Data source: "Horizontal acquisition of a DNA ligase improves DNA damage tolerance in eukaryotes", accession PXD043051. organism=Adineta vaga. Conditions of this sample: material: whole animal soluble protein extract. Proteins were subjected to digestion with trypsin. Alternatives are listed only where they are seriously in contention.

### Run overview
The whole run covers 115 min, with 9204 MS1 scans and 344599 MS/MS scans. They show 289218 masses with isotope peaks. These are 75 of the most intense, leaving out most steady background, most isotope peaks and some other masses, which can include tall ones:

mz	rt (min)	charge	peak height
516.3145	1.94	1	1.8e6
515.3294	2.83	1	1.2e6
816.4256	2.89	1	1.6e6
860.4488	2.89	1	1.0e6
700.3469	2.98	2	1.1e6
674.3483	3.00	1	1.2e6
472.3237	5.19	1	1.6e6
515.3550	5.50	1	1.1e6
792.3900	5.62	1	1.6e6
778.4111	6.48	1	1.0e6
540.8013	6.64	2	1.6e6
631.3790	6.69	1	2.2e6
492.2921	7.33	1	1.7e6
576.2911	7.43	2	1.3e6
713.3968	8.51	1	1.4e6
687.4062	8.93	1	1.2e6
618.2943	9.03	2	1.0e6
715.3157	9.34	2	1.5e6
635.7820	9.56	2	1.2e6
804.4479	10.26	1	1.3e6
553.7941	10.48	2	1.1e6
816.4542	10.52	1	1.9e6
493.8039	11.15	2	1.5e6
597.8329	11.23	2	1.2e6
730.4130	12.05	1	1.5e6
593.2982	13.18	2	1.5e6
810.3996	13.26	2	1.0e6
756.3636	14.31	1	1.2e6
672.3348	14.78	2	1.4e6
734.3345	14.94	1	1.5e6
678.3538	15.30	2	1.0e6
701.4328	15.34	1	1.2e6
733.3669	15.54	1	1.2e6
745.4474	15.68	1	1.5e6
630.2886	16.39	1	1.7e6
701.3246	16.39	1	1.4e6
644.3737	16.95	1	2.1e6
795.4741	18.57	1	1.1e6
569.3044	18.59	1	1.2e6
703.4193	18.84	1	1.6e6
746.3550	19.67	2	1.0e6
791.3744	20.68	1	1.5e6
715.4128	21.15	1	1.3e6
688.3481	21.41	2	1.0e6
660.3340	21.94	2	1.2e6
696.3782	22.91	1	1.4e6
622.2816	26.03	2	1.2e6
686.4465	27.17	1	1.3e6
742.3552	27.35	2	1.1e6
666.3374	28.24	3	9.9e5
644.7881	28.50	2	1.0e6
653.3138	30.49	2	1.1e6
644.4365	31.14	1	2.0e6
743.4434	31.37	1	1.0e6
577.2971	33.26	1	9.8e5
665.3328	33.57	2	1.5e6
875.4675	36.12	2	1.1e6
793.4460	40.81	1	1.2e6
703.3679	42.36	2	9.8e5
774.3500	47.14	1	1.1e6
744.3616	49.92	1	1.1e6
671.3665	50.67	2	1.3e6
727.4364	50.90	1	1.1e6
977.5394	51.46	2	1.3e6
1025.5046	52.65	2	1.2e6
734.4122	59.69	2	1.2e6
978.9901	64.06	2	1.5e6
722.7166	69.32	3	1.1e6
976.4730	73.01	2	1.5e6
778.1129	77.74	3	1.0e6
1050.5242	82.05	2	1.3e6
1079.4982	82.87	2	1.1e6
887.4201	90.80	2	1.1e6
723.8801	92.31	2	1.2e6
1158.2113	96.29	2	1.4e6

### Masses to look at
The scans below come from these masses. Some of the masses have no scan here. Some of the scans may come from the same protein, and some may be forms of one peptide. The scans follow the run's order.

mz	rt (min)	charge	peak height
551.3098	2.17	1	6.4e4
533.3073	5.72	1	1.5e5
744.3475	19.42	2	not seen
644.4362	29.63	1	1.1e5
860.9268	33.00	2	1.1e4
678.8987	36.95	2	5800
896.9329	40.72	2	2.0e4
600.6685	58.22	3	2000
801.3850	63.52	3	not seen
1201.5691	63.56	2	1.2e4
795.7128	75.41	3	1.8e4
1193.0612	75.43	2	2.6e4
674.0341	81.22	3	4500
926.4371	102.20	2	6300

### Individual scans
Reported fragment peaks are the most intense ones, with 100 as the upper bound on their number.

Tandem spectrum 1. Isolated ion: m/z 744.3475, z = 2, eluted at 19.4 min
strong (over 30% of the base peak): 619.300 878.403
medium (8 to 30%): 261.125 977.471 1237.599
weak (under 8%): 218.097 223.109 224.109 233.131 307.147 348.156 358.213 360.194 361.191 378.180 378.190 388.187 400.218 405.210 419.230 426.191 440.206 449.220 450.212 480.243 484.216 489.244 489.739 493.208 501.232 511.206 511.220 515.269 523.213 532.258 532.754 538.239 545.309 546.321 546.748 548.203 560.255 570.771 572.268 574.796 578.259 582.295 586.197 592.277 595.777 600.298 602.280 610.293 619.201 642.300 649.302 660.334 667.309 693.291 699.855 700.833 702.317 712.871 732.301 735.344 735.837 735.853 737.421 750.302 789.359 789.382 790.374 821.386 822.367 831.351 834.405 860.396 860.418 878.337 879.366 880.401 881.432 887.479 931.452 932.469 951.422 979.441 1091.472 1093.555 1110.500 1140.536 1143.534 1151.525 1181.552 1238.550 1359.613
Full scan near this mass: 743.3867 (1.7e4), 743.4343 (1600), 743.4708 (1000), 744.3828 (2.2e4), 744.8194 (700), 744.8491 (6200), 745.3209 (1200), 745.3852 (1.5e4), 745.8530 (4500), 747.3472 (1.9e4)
Marked peaks:
307.147,y2
378.180,y3
449.220,y4
578.259,y5
693.291,y6
821.386,y7
878.403,y8
977.471,y9
489.244,y9++
1140.536,y10
570.771,y10++
1237.599,y11
619.300,y11++
700.833,y12++
348.156,b3
511.220,b4
610.293,b5
667.309,b6
1110.500,b10
1181.552,b11
560.255,y5-H2O
860.396,y8-H2O
480.243,y9-H2O++
493.208,b4-H2O
592.277,b5-H2O
649.302,b6-H2O
546.748,b10-H2O++
223.109,a2
582.295,a5
735.344,p-H2O++
735.837,p-NH3++
233.131,int YP-CO
261.125,int YP
360.194,int PYV
400.218,int VGKD
545.309,int PYVGK
660.334,int PYVGKD
Leading candidate: SYPYVGKDEAAC(cam)K [near certain, 99%]
Source protein: Uncharacterized protein (JYZ213_LOCUS41284, A0A815QBB3, Adineta steineri)

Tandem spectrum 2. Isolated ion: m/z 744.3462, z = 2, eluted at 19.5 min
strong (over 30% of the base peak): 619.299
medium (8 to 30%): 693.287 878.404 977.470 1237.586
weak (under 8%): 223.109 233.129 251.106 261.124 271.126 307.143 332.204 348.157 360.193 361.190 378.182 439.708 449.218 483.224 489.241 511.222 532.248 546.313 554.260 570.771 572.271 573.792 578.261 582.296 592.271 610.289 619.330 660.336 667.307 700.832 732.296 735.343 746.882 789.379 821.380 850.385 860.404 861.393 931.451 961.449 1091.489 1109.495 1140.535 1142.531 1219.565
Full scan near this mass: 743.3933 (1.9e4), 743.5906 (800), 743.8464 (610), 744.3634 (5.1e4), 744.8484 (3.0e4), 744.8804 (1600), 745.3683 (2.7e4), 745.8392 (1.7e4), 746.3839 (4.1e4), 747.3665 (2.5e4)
The same precursor as scan 1 and at about the same time. The peaks in common include that scan's y8, y9, y9++, y10, y10++, y11, y11++ and y12++.
Marked peaks:
307.143,y2
378.182,y3
449.218,y4
578.261,y5
693.287,y6
821.380,y7
878.404,y8
439.708,y8++
977.470,y9
489.241,y9++
1140.535,y10
570.771,y10++
1237.586,y11
619.299,y11++
700.832,y12++
251.106,b2
348.157,b3
511.222,b4
610.289,b5
667.307,b6
860.404,y8-H2O
1219.565,y11-H2O
592.271,b5-H2O
223.109,a2
483.224,a4
582.296,a5
735.343,p-H2O++
233.129,int YP-CO
261.124,int YP
360.193,int PYV
660.336,int PYVGKD
Leading candidate: SYPYVGKDEAAC(cam)K [near certain, 99%]
Source protein: Uncharacterized protein (JYZ213_LOCUS41284, A0A815QBB3, Adineta steineri)

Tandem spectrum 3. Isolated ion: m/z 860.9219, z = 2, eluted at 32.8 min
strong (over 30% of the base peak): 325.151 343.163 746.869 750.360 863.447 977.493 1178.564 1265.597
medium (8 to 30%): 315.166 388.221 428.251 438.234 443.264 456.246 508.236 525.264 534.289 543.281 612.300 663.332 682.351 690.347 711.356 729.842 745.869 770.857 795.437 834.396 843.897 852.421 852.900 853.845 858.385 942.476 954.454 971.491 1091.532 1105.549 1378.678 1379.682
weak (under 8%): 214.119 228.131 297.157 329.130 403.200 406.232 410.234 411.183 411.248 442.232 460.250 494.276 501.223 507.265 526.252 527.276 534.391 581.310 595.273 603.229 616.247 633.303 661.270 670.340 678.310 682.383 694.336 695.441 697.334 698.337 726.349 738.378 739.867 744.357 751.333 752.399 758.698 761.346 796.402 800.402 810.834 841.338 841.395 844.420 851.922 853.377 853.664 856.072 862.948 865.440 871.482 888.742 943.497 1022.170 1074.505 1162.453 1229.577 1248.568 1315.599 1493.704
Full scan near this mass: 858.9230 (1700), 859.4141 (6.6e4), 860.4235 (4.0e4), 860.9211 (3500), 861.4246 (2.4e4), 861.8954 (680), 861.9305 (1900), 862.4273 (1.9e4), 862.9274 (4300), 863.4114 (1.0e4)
Marked peaks:
406.232,y4
534.289,y5
663.332,y6
750.360,y7
863.447,y8
977.493,y9
1091.532,y10
1178.564,y11
1265.597,y12
633.303,y12++
1378.678,y13
746.869,y14++
796.402,y15++
343.163,b3
456.246,b4
543.281,b5
744.357,b7
858.385,b8
971.491,b9
1315.599,b12
388.221,y4-H2O
1074.505,y10-NH3
1248.568,y12-NH3
325.151,b3-H2O
438.234,b4-H2O
525.264,b5-H2O
526.252,b5-NH3
612.300,b6-H2O
726.349,b7-H2O
954.454,b9-NH3
315.166,a3
428.251,a4
851.922,p-H2O++
852.421,p-NH3++
214.119,int VN
1379.682,y13 iso1
Leading candidate: EVNLSSNNLSEQTGTK [near certain, 99%]
Source protein: T-complex-associated testis-expressed protein 1 (EDS130_LOCUS31298, A0A813YNL4, Adineta ricciae)

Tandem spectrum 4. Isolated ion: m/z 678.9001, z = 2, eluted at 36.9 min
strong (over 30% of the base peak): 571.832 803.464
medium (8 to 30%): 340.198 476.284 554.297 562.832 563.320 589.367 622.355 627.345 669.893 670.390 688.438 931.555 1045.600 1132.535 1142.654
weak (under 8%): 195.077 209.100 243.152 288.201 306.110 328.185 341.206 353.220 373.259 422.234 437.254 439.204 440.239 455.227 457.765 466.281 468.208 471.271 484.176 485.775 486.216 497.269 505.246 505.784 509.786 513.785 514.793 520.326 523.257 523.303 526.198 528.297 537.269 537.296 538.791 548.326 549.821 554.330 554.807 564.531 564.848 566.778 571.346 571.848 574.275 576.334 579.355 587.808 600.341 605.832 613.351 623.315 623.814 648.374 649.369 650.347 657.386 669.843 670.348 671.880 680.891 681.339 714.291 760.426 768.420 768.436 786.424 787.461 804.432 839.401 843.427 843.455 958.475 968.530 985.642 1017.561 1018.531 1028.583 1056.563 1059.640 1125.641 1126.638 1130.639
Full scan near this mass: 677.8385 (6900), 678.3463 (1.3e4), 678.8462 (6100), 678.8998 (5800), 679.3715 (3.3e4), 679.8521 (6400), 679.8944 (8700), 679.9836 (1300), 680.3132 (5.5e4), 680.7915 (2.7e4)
Marked peaks:
288.201,y2
476.284,y4
589.367,y5
688.438,y6
803.464,y7
931.555,y8
466.281,y8++
1045.600,y9
523.303,y9++
1142.654,y10
571.832,y10++
622.355,y11++
554.330,b5
768.420,b7
786.424,y7-NH3
457.765,y8-NH3++
1028.583,y9-NH3
514.793,y9-NH3++
1125.641,y10-NH3
562.832,y10-H2O++
563.320,y10-NH3++
613.351,y11-H2O++
537.296,b5-NH3
669.893,p-H2O++
670.390,p-NH3++
328.185,int DVL
340.198,int PNK
455.227,int PNKD
554.297,int PNKDV
1126.638,y10-NH3 iso1
Leading candidate: LTPNKDVLTSIR [near certain, 99%]
Source protein: PPC domain-containing protein (VCS650_LOCUS33287, A0A815GT45, Adineta steineri)
Probable second peptide in the scan: LISSDGHEFVVR, charge 2, m/z 679.86; its peaks: y3 373.259, y4 520.326, y5 649.369, y8 958.475, y10 1132.535

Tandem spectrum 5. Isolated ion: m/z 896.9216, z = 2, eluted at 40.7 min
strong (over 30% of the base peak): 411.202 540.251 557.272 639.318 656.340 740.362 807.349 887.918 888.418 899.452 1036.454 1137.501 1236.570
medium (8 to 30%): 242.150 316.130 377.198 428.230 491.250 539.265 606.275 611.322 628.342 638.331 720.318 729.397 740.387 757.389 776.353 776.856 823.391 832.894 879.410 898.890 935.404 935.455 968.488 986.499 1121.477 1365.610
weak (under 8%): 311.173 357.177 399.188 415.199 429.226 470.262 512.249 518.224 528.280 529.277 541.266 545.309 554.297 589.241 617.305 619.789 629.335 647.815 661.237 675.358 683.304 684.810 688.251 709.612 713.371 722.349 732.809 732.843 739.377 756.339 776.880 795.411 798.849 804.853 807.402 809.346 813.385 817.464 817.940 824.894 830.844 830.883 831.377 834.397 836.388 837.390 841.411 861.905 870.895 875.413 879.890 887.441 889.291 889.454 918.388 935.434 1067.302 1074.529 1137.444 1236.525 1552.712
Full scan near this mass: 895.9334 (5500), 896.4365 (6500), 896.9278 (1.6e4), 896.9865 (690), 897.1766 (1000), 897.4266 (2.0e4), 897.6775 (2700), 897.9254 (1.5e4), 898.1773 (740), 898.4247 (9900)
Marked peaks: no ion series assigned
Leading candidate: unassigned

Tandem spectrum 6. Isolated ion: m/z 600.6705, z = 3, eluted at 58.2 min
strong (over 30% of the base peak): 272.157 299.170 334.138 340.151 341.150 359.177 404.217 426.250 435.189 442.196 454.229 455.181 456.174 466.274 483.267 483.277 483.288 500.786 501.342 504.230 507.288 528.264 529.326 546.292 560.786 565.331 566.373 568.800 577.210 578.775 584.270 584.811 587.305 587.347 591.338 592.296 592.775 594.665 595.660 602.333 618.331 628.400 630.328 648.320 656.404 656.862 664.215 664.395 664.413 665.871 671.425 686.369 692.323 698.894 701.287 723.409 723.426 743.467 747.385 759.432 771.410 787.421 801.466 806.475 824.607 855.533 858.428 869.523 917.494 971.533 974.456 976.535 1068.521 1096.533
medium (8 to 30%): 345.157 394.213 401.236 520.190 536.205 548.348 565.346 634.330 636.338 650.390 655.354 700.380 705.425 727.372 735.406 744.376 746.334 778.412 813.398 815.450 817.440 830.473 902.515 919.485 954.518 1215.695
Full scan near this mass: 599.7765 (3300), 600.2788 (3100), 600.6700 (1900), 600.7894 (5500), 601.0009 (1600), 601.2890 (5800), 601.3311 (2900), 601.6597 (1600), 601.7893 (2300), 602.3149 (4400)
Marked peaks:
466.274,y4
565.331,y5
664.395,y6
801.466,y7
401.236,y7++
723.409,b6
568.800,b9++
618.331,b10++
594.665,p-H2O+++
Leading candidate: RLPNLEEFHVVYGVK [very likely, 90%]
Source protein: T-complex-associated testis-expressed protein 1 (EDS130_LOCUS31298, A0A813YNL4, Adineta ricciae)

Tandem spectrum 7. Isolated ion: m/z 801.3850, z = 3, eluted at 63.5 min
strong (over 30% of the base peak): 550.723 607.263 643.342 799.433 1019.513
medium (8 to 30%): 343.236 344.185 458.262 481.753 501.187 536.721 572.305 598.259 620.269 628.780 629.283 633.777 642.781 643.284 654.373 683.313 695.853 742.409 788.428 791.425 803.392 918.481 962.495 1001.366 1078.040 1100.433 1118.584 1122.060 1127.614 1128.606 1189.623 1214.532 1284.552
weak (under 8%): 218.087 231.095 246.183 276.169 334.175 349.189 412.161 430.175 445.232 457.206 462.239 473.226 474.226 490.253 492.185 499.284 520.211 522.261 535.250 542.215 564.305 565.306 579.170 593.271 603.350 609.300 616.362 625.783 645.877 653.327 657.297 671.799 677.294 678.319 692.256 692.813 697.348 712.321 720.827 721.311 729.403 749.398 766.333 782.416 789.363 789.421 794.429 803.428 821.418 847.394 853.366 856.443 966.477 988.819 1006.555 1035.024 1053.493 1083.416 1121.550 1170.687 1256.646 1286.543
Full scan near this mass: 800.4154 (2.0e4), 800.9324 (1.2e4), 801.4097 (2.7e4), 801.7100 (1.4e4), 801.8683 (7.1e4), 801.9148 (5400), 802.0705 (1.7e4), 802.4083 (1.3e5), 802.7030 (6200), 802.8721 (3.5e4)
Marked peaks:
246.183,y2
343.236,y3
458.262,y4
572.305,y5
643.342,y6
742.409,y7
799.433,y8
962.495,y9
481.753,y9++
1019.513,y10
1118.584,y11
1189.623,y12
1078.040,y21++
1121.550,y22++
579.170,b5
692.256,b6
1001.366,b9
501.187,b9++
1100.433,b10
550.723,b10++
607.263,b11++
1284.552,b12
642.781,b12++
720.827,b14++
789.421,y16-H2O++
492.185,b9-H2O++
598.259,b11-H2O++
633.777,b12-H2O++
683.313,b13-H2O++
643.284,b12++ iso1
1122.060,y22++ iso1
Leading candidate: C(cam)SSEDLDHGVLAVGYGVANDPVK [near certain, 99%]
Source protein: Uncharacterized protein (JYZ213_LOCUS41284, A0A815QBB3, Adineta steineri)

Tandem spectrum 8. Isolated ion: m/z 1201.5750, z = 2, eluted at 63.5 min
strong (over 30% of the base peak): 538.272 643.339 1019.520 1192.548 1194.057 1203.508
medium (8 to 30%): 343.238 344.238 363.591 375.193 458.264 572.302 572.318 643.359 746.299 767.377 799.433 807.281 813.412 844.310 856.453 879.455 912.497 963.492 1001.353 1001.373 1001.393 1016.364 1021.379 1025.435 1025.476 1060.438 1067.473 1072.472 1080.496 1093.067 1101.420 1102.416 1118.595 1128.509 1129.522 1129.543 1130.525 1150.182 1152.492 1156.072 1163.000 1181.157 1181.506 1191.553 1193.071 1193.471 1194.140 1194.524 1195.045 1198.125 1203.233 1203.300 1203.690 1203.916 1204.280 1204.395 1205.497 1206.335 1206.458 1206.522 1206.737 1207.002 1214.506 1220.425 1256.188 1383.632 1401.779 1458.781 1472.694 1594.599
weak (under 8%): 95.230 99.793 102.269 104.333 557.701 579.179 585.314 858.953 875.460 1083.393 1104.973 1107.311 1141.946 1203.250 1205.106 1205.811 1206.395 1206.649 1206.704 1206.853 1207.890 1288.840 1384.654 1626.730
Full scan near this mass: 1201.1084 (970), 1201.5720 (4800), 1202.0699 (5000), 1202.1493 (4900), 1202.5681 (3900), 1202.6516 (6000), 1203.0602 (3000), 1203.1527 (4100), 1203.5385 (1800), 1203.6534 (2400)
The same neutral mass as scan 7, in a different charge state and at about the same time. The peaks in common include scan 7's b9, y3, y4, y5, y6, y8, y10 and y11.
Marked peaks:
343.238,y3
458.264,y4
572.302,y5
643.339,y6
799.433,y8
1019.520,y10
1118.595,y11
1401.779,y14
1458.781,y15
912.497,y18++
579.179,b5
807.281,b7
1001.353,b9
1383.632,b13
1128.509,b22++
1192.548,p-H2O++
1193.071,p-NH3++
Leading candidate: C(cam)SSEDLDHGVLAVGYGVANDPVK [near certain, 99%]
Source protein: Uncharacterized protein (JYZ213_LOCUS41284, A0A815QBB3, Adineta steineri)

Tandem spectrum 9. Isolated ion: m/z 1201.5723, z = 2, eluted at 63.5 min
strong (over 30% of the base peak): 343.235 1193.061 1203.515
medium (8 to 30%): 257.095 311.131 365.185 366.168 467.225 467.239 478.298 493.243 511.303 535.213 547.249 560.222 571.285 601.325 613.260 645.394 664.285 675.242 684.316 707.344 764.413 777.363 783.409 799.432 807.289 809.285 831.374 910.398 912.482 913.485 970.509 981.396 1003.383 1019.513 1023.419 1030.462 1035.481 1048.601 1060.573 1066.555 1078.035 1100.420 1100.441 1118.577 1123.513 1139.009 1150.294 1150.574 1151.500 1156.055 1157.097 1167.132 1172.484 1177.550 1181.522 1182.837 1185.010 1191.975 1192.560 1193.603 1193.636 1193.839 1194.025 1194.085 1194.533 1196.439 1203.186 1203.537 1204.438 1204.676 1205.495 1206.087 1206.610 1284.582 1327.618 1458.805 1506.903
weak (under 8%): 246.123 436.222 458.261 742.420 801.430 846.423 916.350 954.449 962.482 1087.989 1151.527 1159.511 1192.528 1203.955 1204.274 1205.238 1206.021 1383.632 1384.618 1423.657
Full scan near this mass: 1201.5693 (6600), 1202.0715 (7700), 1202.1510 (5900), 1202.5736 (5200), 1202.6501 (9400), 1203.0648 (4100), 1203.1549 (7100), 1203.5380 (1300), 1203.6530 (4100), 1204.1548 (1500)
Same neutral mass as scan 7, at another charge and at about the same time. Shared peaks include that scan's y3, y4, y7, y8, y9, y10, y11 and y21++.
Marked peaks:
343.235,y3
458.261,y4
742.420,y7
799.432,y8
962.482,y9
1019.513,y10
1118.577,y11
1458.805,y15
912.482,y18++
1078.035,y21++
807.289,b7
1100.441,b10
1383.632,b13
1030.462,b20++
1192.560,p-H2O++
1193.061,p-NH3++
Leading candidate: C(cam)SSEDLDHGVLAVGYGVANDPVK [near certain, 99%]
Source protein: Uncharacterized protein (JYZ213_LOCUS41284, A0A815QBB3, Adineta steineri)

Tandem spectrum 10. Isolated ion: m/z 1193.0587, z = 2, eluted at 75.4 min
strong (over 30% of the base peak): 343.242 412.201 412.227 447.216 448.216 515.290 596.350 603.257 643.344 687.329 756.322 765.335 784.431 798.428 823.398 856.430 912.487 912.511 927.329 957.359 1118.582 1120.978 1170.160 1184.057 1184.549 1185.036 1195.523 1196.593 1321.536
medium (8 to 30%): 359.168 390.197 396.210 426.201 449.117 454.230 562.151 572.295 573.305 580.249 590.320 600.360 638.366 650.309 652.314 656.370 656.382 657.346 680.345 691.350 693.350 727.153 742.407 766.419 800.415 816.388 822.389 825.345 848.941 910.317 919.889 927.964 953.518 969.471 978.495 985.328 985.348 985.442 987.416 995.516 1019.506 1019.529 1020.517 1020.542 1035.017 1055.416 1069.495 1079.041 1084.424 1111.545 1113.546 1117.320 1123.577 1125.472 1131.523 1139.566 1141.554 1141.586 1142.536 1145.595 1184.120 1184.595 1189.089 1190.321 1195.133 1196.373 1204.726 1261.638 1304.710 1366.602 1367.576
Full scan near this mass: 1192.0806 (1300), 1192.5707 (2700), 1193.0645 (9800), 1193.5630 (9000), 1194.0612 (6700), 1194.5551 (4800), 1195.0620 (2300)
Marked peaks:
572.295,y5
643.344,y6
742.407,y7
1019.506,y10
1118.582,y11
798.428,y16++
912.487,y18++
562.151,b5
927.329,b8
1366.602,b13
1184.057,p-H2O++
1184.549,p-NH3++
Leading candidate: C(pyrocam)SSEDLDHGVLAVGYGVANDPVK [long shot, 30%]
Source protein: Uncharacterized protein (JYZ213_LOCUS41284, A0A815QBB3, Adineta steineri), if the peptide is right

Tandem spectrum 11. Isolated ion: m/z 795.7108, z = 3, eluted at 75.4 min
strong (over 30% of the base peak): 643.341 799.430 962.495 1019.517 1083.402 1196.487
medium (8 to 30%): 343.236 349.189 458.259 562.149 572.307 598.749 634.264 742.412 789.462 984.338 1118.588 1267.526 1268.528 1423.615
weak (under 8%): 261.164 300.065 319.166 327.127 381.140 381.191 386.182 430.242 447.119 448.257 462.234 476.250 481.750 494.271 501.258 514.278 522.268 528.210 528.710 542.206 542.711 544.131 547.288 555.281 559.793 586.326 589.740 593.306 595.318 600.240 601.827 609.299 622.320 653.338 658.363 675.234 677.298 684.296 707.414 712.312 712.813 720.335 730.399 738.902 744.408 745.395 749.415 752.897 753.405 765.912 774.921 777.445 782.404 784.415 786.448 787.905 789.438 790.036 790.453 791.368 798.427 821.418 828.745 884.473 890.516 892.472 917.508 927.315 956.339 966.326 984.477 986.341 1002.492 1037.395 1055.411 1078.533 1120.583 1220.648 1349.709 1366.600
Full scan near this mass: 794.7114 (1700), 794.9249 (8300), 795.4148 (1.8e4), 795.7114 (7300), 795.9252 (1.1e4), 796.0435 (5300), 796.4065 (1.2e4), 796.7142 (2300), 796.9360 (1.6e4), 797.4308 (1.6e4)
Relative to scan 9, this peptide measures about 17.02 Da lighter. Shared peaks include that scan's y3, y4, y7, y8, y9, y10 and y11. Moved by the same mass: that scan's b10 to 1083.402, b13 to 1366.600.
Marked peaks:
343.236,y3
458.259,y4
572.307,y5
643.341,y6
742.412,y7
799.430,y8
962.495,y9
481.750,y9++
1019.517,y10
1118.588,y11
559.793,y11++
595.318,y12++
798.427,y16++
447.119,b4
562.149,b5
675.234,b6
927.315,b8
984.338,b9
1083.402,b10
542.206,b10++
1196.487,b11
598.749,b11++
1267.526,b12
634.264,b12++
1366.600,b13
1423.615,b14
712.312,b14++
555.281,y5-NH3
782.404,y8-NH3
1002.492,y10-NH3
501.258,y10-H2O++
789.438,y16-H2O++
300.065,b3-H2O
544.131,b5-H2O
966.326,b9-H2O
589.740,b11-H2O++
956.339,a9
1055.411,a10
790.036,p-NH3+++
542.711,b10++ iso1
1268.528,b12 iso1
Leading candidate: C(pyrocam)SSEDLDHGVLAVGYGVANDPVK [likely, 70%]
Source protein: Uncharacterized protein (JYZ213_LOCUS41284, A0A815QBB3, Adineta steineri), if the peptide is right

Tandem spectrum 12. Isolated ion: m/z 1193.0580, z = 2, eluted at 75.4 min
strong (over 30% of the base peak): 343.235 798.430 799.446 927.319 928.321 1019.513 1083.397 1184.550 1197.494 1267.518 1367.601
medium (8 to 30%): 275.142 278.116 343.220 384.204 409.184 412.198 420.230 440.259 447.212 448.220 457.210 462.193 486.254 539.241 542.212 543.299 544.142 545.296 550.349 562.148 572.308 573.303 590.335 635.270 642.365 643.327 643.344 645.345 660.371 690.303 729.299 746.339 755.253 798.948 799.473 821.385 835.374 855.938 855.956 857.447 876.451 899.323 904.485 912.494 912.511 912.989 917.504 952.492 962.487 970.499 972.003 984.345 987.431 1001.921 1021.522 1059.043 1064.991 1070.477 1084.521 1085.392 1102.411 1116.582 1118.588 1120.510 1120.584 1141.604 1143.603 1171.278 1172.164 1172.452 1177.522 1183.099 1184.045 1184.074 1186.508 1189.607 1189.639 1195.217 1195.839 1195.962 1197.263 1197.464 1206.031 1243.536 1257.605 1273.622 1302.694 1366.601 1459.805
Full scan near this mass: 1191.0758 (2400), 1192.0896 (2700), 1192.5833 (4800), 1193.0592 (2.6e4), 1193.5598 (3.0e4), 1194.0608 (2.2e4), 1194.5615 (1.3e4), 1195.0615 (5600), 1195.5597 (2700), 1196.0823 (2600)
Against scan 9, the neutral mass is about 17.03 Da lighter. The peaks in common include scan 9's y3, y8, y9, y10, y11 and y18++. Moved by the same mass: scan 9's b10 to 1083.397, b13 to 1366.601.
Marked peaks:
343.235,y3
572.308,y5
643.344,y6
799.446,y8
962.487,y9
1019.513,y10
1118.588,y11
1189.607,y12
1302.694,y13
798.430,y16++
855.938,y17++
912.494,y18++
562.148,b5
927.319,b8
984.345,b9
1083.397,b10
1267.518,b12
1366.601,b13
1070.477,b21++
440.259,y4-H2O
544.142,b5-H2O
899.323,a8
1184.045,p-H2O++
1184.550,p-NH3++
278.116,int GYG
409.184,int DHGV
912.989,y18++ iso1
Leading candidate: C(pyrocam)SSEDLDHGVLAVGYGVANDPVK [likely, 70%]
Source protein: Uncharacterized protein (JYZ213_LOCUS41284, A0A815QBB3, Adineta steineri), if the peptide is right

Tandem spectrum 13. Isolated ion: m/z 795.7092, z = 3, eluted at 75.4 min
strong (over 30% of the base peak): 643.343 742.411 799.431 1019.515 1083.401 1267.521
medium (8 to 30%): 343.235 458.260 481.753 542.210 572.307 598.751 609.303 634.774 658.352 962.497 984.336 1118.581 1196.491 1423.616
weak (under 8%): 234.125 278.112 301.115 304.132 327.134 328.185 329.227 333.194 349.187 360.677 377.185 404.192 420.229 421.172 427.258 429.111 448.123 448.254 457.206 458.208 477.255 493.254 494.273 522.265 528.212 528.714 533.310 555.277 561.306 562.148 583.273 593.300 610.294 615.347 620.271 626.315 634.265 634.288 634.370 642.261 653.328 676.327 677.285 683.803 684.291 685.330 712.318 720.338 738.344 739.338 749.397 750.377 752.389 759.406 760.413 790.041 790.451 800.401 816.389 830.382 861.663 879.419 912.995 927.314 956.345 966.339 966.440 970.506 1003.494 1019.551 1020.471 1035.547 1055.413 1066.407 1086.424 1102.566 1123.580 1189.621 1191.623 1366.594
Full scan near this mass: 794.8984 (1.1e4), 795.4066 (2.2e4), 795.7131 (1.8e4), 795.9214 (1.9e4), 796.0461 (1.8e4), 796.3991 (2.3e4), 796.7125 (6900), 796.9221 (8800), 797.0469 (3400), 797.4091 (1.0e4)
Against scan 9, this peptide measures about 17.02 Da lighter. Shared peaks include scan 9's y3, y4, y7, y8, y9, y10 and y11. Moved by the same mass: scan 9's b10 to 1083.401, b13 to 1366.594.
Marked peaks:
343.235,y3
458.260,y4
572.307,y5
643.343,y6
742.411,y7
799.431,y8
962.497,y9
481.753,y9++
1019.515,y10
1118.581,y11
1189.621,y12
562.148,b5
927.314,b8
984.336,b9
1083.401,b10
542.210,b10++
1196.491,b11
598.751,b11++
1267.521,b12
634.265,b12++
1366.594,b13
683.803,b13++
1423.616,b14
712.318,b14++
555.277,y5-NH3
626.315,y6-NH3
429.111,b4-H2O
966.339,b9-H2O
956.345,a9
1055.413,a10
790.041,p-NH3+++
278.112,int GYG
301.115,int AND
377.185,int VGYG
Leading candidate: C(pyrocam)SSEDLDHGVLAVGYGVANDPVK [likely, 70%]
Source protein: Uncharacterized protein (JYZ213_LOCUS41284, A0A815QBB3, Adineta steineri), if the peptide is right

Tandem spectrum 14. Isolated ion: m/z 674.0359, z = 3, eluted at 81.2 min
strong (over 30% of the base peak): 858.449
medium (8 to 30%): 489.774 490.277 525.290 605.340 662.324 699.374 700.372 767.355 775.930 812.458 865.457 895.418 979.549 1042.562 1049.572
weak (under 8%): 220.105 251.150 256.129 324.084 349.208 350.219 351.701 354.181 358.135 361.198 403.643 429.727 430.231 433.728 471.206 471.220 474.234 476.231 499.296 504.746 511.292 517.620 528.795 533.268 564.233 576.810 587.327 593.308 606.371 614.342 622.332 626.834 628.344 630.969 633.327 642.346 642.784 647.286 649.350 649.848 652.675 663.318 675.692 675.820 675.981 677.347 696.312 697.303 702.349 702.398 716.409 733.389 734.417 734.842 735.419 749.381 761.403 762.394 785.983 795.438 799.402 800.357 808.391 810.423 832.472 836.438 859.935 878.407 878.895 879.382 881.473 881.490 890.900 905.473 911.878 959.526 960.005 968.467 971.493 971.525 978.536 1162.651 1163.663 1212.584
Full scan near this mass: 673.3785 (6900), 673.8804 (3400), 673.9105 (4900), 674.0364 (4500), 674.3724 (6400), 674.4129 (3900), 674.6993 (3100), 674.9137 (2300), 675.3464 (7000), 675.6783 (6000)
Marked peaks:
361.198,y2
476.231,y3
662.324,y5
761.403,y6
858.449,y7
429.727,y7++
971.525,y8
1042.562,y9
251.150,b2
350.219,b3
605.340,b6
702.398,b7
351.701,b7++
865.457,b8
978.536,b9
489.774,b9++
1049.572,b10
525.290,b10++
1162.651,b11
699.374,y12-H2O++
587.327,b6-H2O
256.129,int PAS
490.277,b9++ iso1
1163.663,b11 iso1
Leading candidate: LHVPASPYIALPVSVDWR [near certain, 99%]
Source protein: Uncharacterized protein (JYZ213_LOCUS41284, A0A815QBB3, Adineta steineri)

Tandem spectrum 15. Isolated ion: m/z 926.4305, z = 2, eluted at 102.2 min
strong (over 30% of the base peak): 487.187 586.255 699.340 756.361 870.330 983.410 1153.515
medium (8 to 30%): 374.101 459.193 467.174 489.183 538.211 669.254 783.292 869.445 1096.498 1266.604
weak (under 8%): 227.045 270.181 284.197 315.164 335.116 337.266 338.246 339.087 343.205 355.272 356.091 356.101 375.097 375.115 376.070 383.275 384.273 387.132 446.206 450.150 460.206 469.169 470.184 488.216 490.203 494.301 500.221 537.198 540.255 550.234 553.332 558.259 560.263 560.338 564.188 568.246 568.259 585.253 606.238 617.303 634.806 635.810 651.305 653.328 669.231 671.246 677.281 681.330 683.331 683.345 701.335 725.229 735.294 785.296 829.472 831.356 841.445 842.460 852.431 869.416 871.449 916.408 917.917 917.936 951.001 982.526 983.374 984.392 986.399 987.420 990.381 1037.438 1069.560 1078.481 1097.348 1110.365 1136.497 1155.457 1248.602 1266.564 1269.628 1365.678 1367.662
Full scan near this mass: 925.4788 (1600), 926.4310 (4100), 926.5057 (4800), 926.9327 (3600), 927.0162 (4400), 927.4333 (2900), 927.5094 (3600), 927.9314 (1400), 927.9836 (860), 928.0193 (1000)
Marked peaks:
467.174,y3
538.211,y4
669.254,y5
783.292,y6
870.330,y7
983.410,y8
1096.498,y9
1153.515,y10
1266.604,y11
1365.678,y12
683.331,y12++
374.101,b3
487.187,b4
586.255,b5
699.340,b6
756.361,b7
869.445,b8
982.526,b9
1069.560,b10
450.150,y3-NH3
1078.481,y9-H2O
1136.497,y10-NH3
568.259,y10-H2O++
1248.602,y11-H2O
227.045,b2-H2O
356.091,b3-H2O
568.246,b5-H2O
681.330,b6-H2O
1367.662,b13-H2O
459.193,a4
558.259,a5
841.445,a8
917.917,p-NH3++
270.181,int VLG
284.197,int LGI
315.164,int LSN
446.206,int LSNM
Leading candidate: C(pyrocam)TEIVLGILSNMAC(cam)C(cam)K [likely, 75%]
Source protein: PPC domain-containing protein (VCS650_LOCUS33287, A0A815GT45, Adineta steineri), if the peptide is right

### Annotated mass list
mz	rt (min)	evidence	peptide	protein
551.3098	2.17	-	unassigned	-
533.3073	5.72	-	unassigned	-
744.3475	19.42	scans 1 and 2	SYPYVGKDEAAC(cam)K	Uncharacterized protein (A0A815QBB3)
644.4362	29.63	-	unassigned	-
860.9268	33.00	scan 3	EVNLSSNNLSEQTGTK	T-complex-associated testis-expressed protein 1 (A0A813YNL4)
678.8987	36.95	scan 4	LTPNKDVLTSIR	PPC domain-containing protein (A0A815GT45)
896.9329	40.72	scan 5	unassigned	-
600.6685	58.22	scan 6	RLPNLEEFHVVYGVK	T-complex-associated testis-expressed protein 1 (A0A813YNL4)
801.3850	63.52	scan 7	C(cam)SSEDLDHGVLAVGYGVANDPVK	Uncharacterized protein (A0A815QBB3)
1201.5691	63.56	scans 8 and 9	C(cam)SSEDLDHGVLAVGYGVANDPVK	Uncharacterized protein (A0A815QBB3)
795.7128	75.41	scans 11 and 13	C(pyrocam)SSEDLDHGVLAVGYGVANDPVK (uncertain)	Uncharacterized protein (A0A815QBB3), if the peptide is right
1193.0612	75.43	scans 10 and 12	C(pyrocam)SSEDLDHGVLAVGYGVANDPVK (uncertain)	Uncharacterized protein (A0A815QBB3), if the peptide is right
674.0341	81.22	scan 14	LHVPASPYIALPVSVDWR	Uncharacterized protein (A0A815QBB3)
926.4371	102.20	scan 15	C(pyrocam)TEIVLGILSNMAC(cam)C(cam)K (uncertain)	PPC domain-containing protein (A0A815GT45), if the peptide is right

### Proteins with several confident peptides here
- Scans 1, 2, 7, 8, 9 and 14: 3 peptides of Uncharacterized protein (JYZ213_LOCUS41284, A0A815QBB3, Adineta steineri). These scans cover residues 128-145, 225-237 and 295-317 of its 372 residues. Scans 10, 11, 12 and 13 may belong here too.
- Scans 3 and 6: 2 peptides of T-complex-associated testis-expressed protein 1 (EDS130_LOCUS31298, A0A813YNL4, Adineta ricciae). These scans cover residues 243-257 and 403-418 of its 508 residues.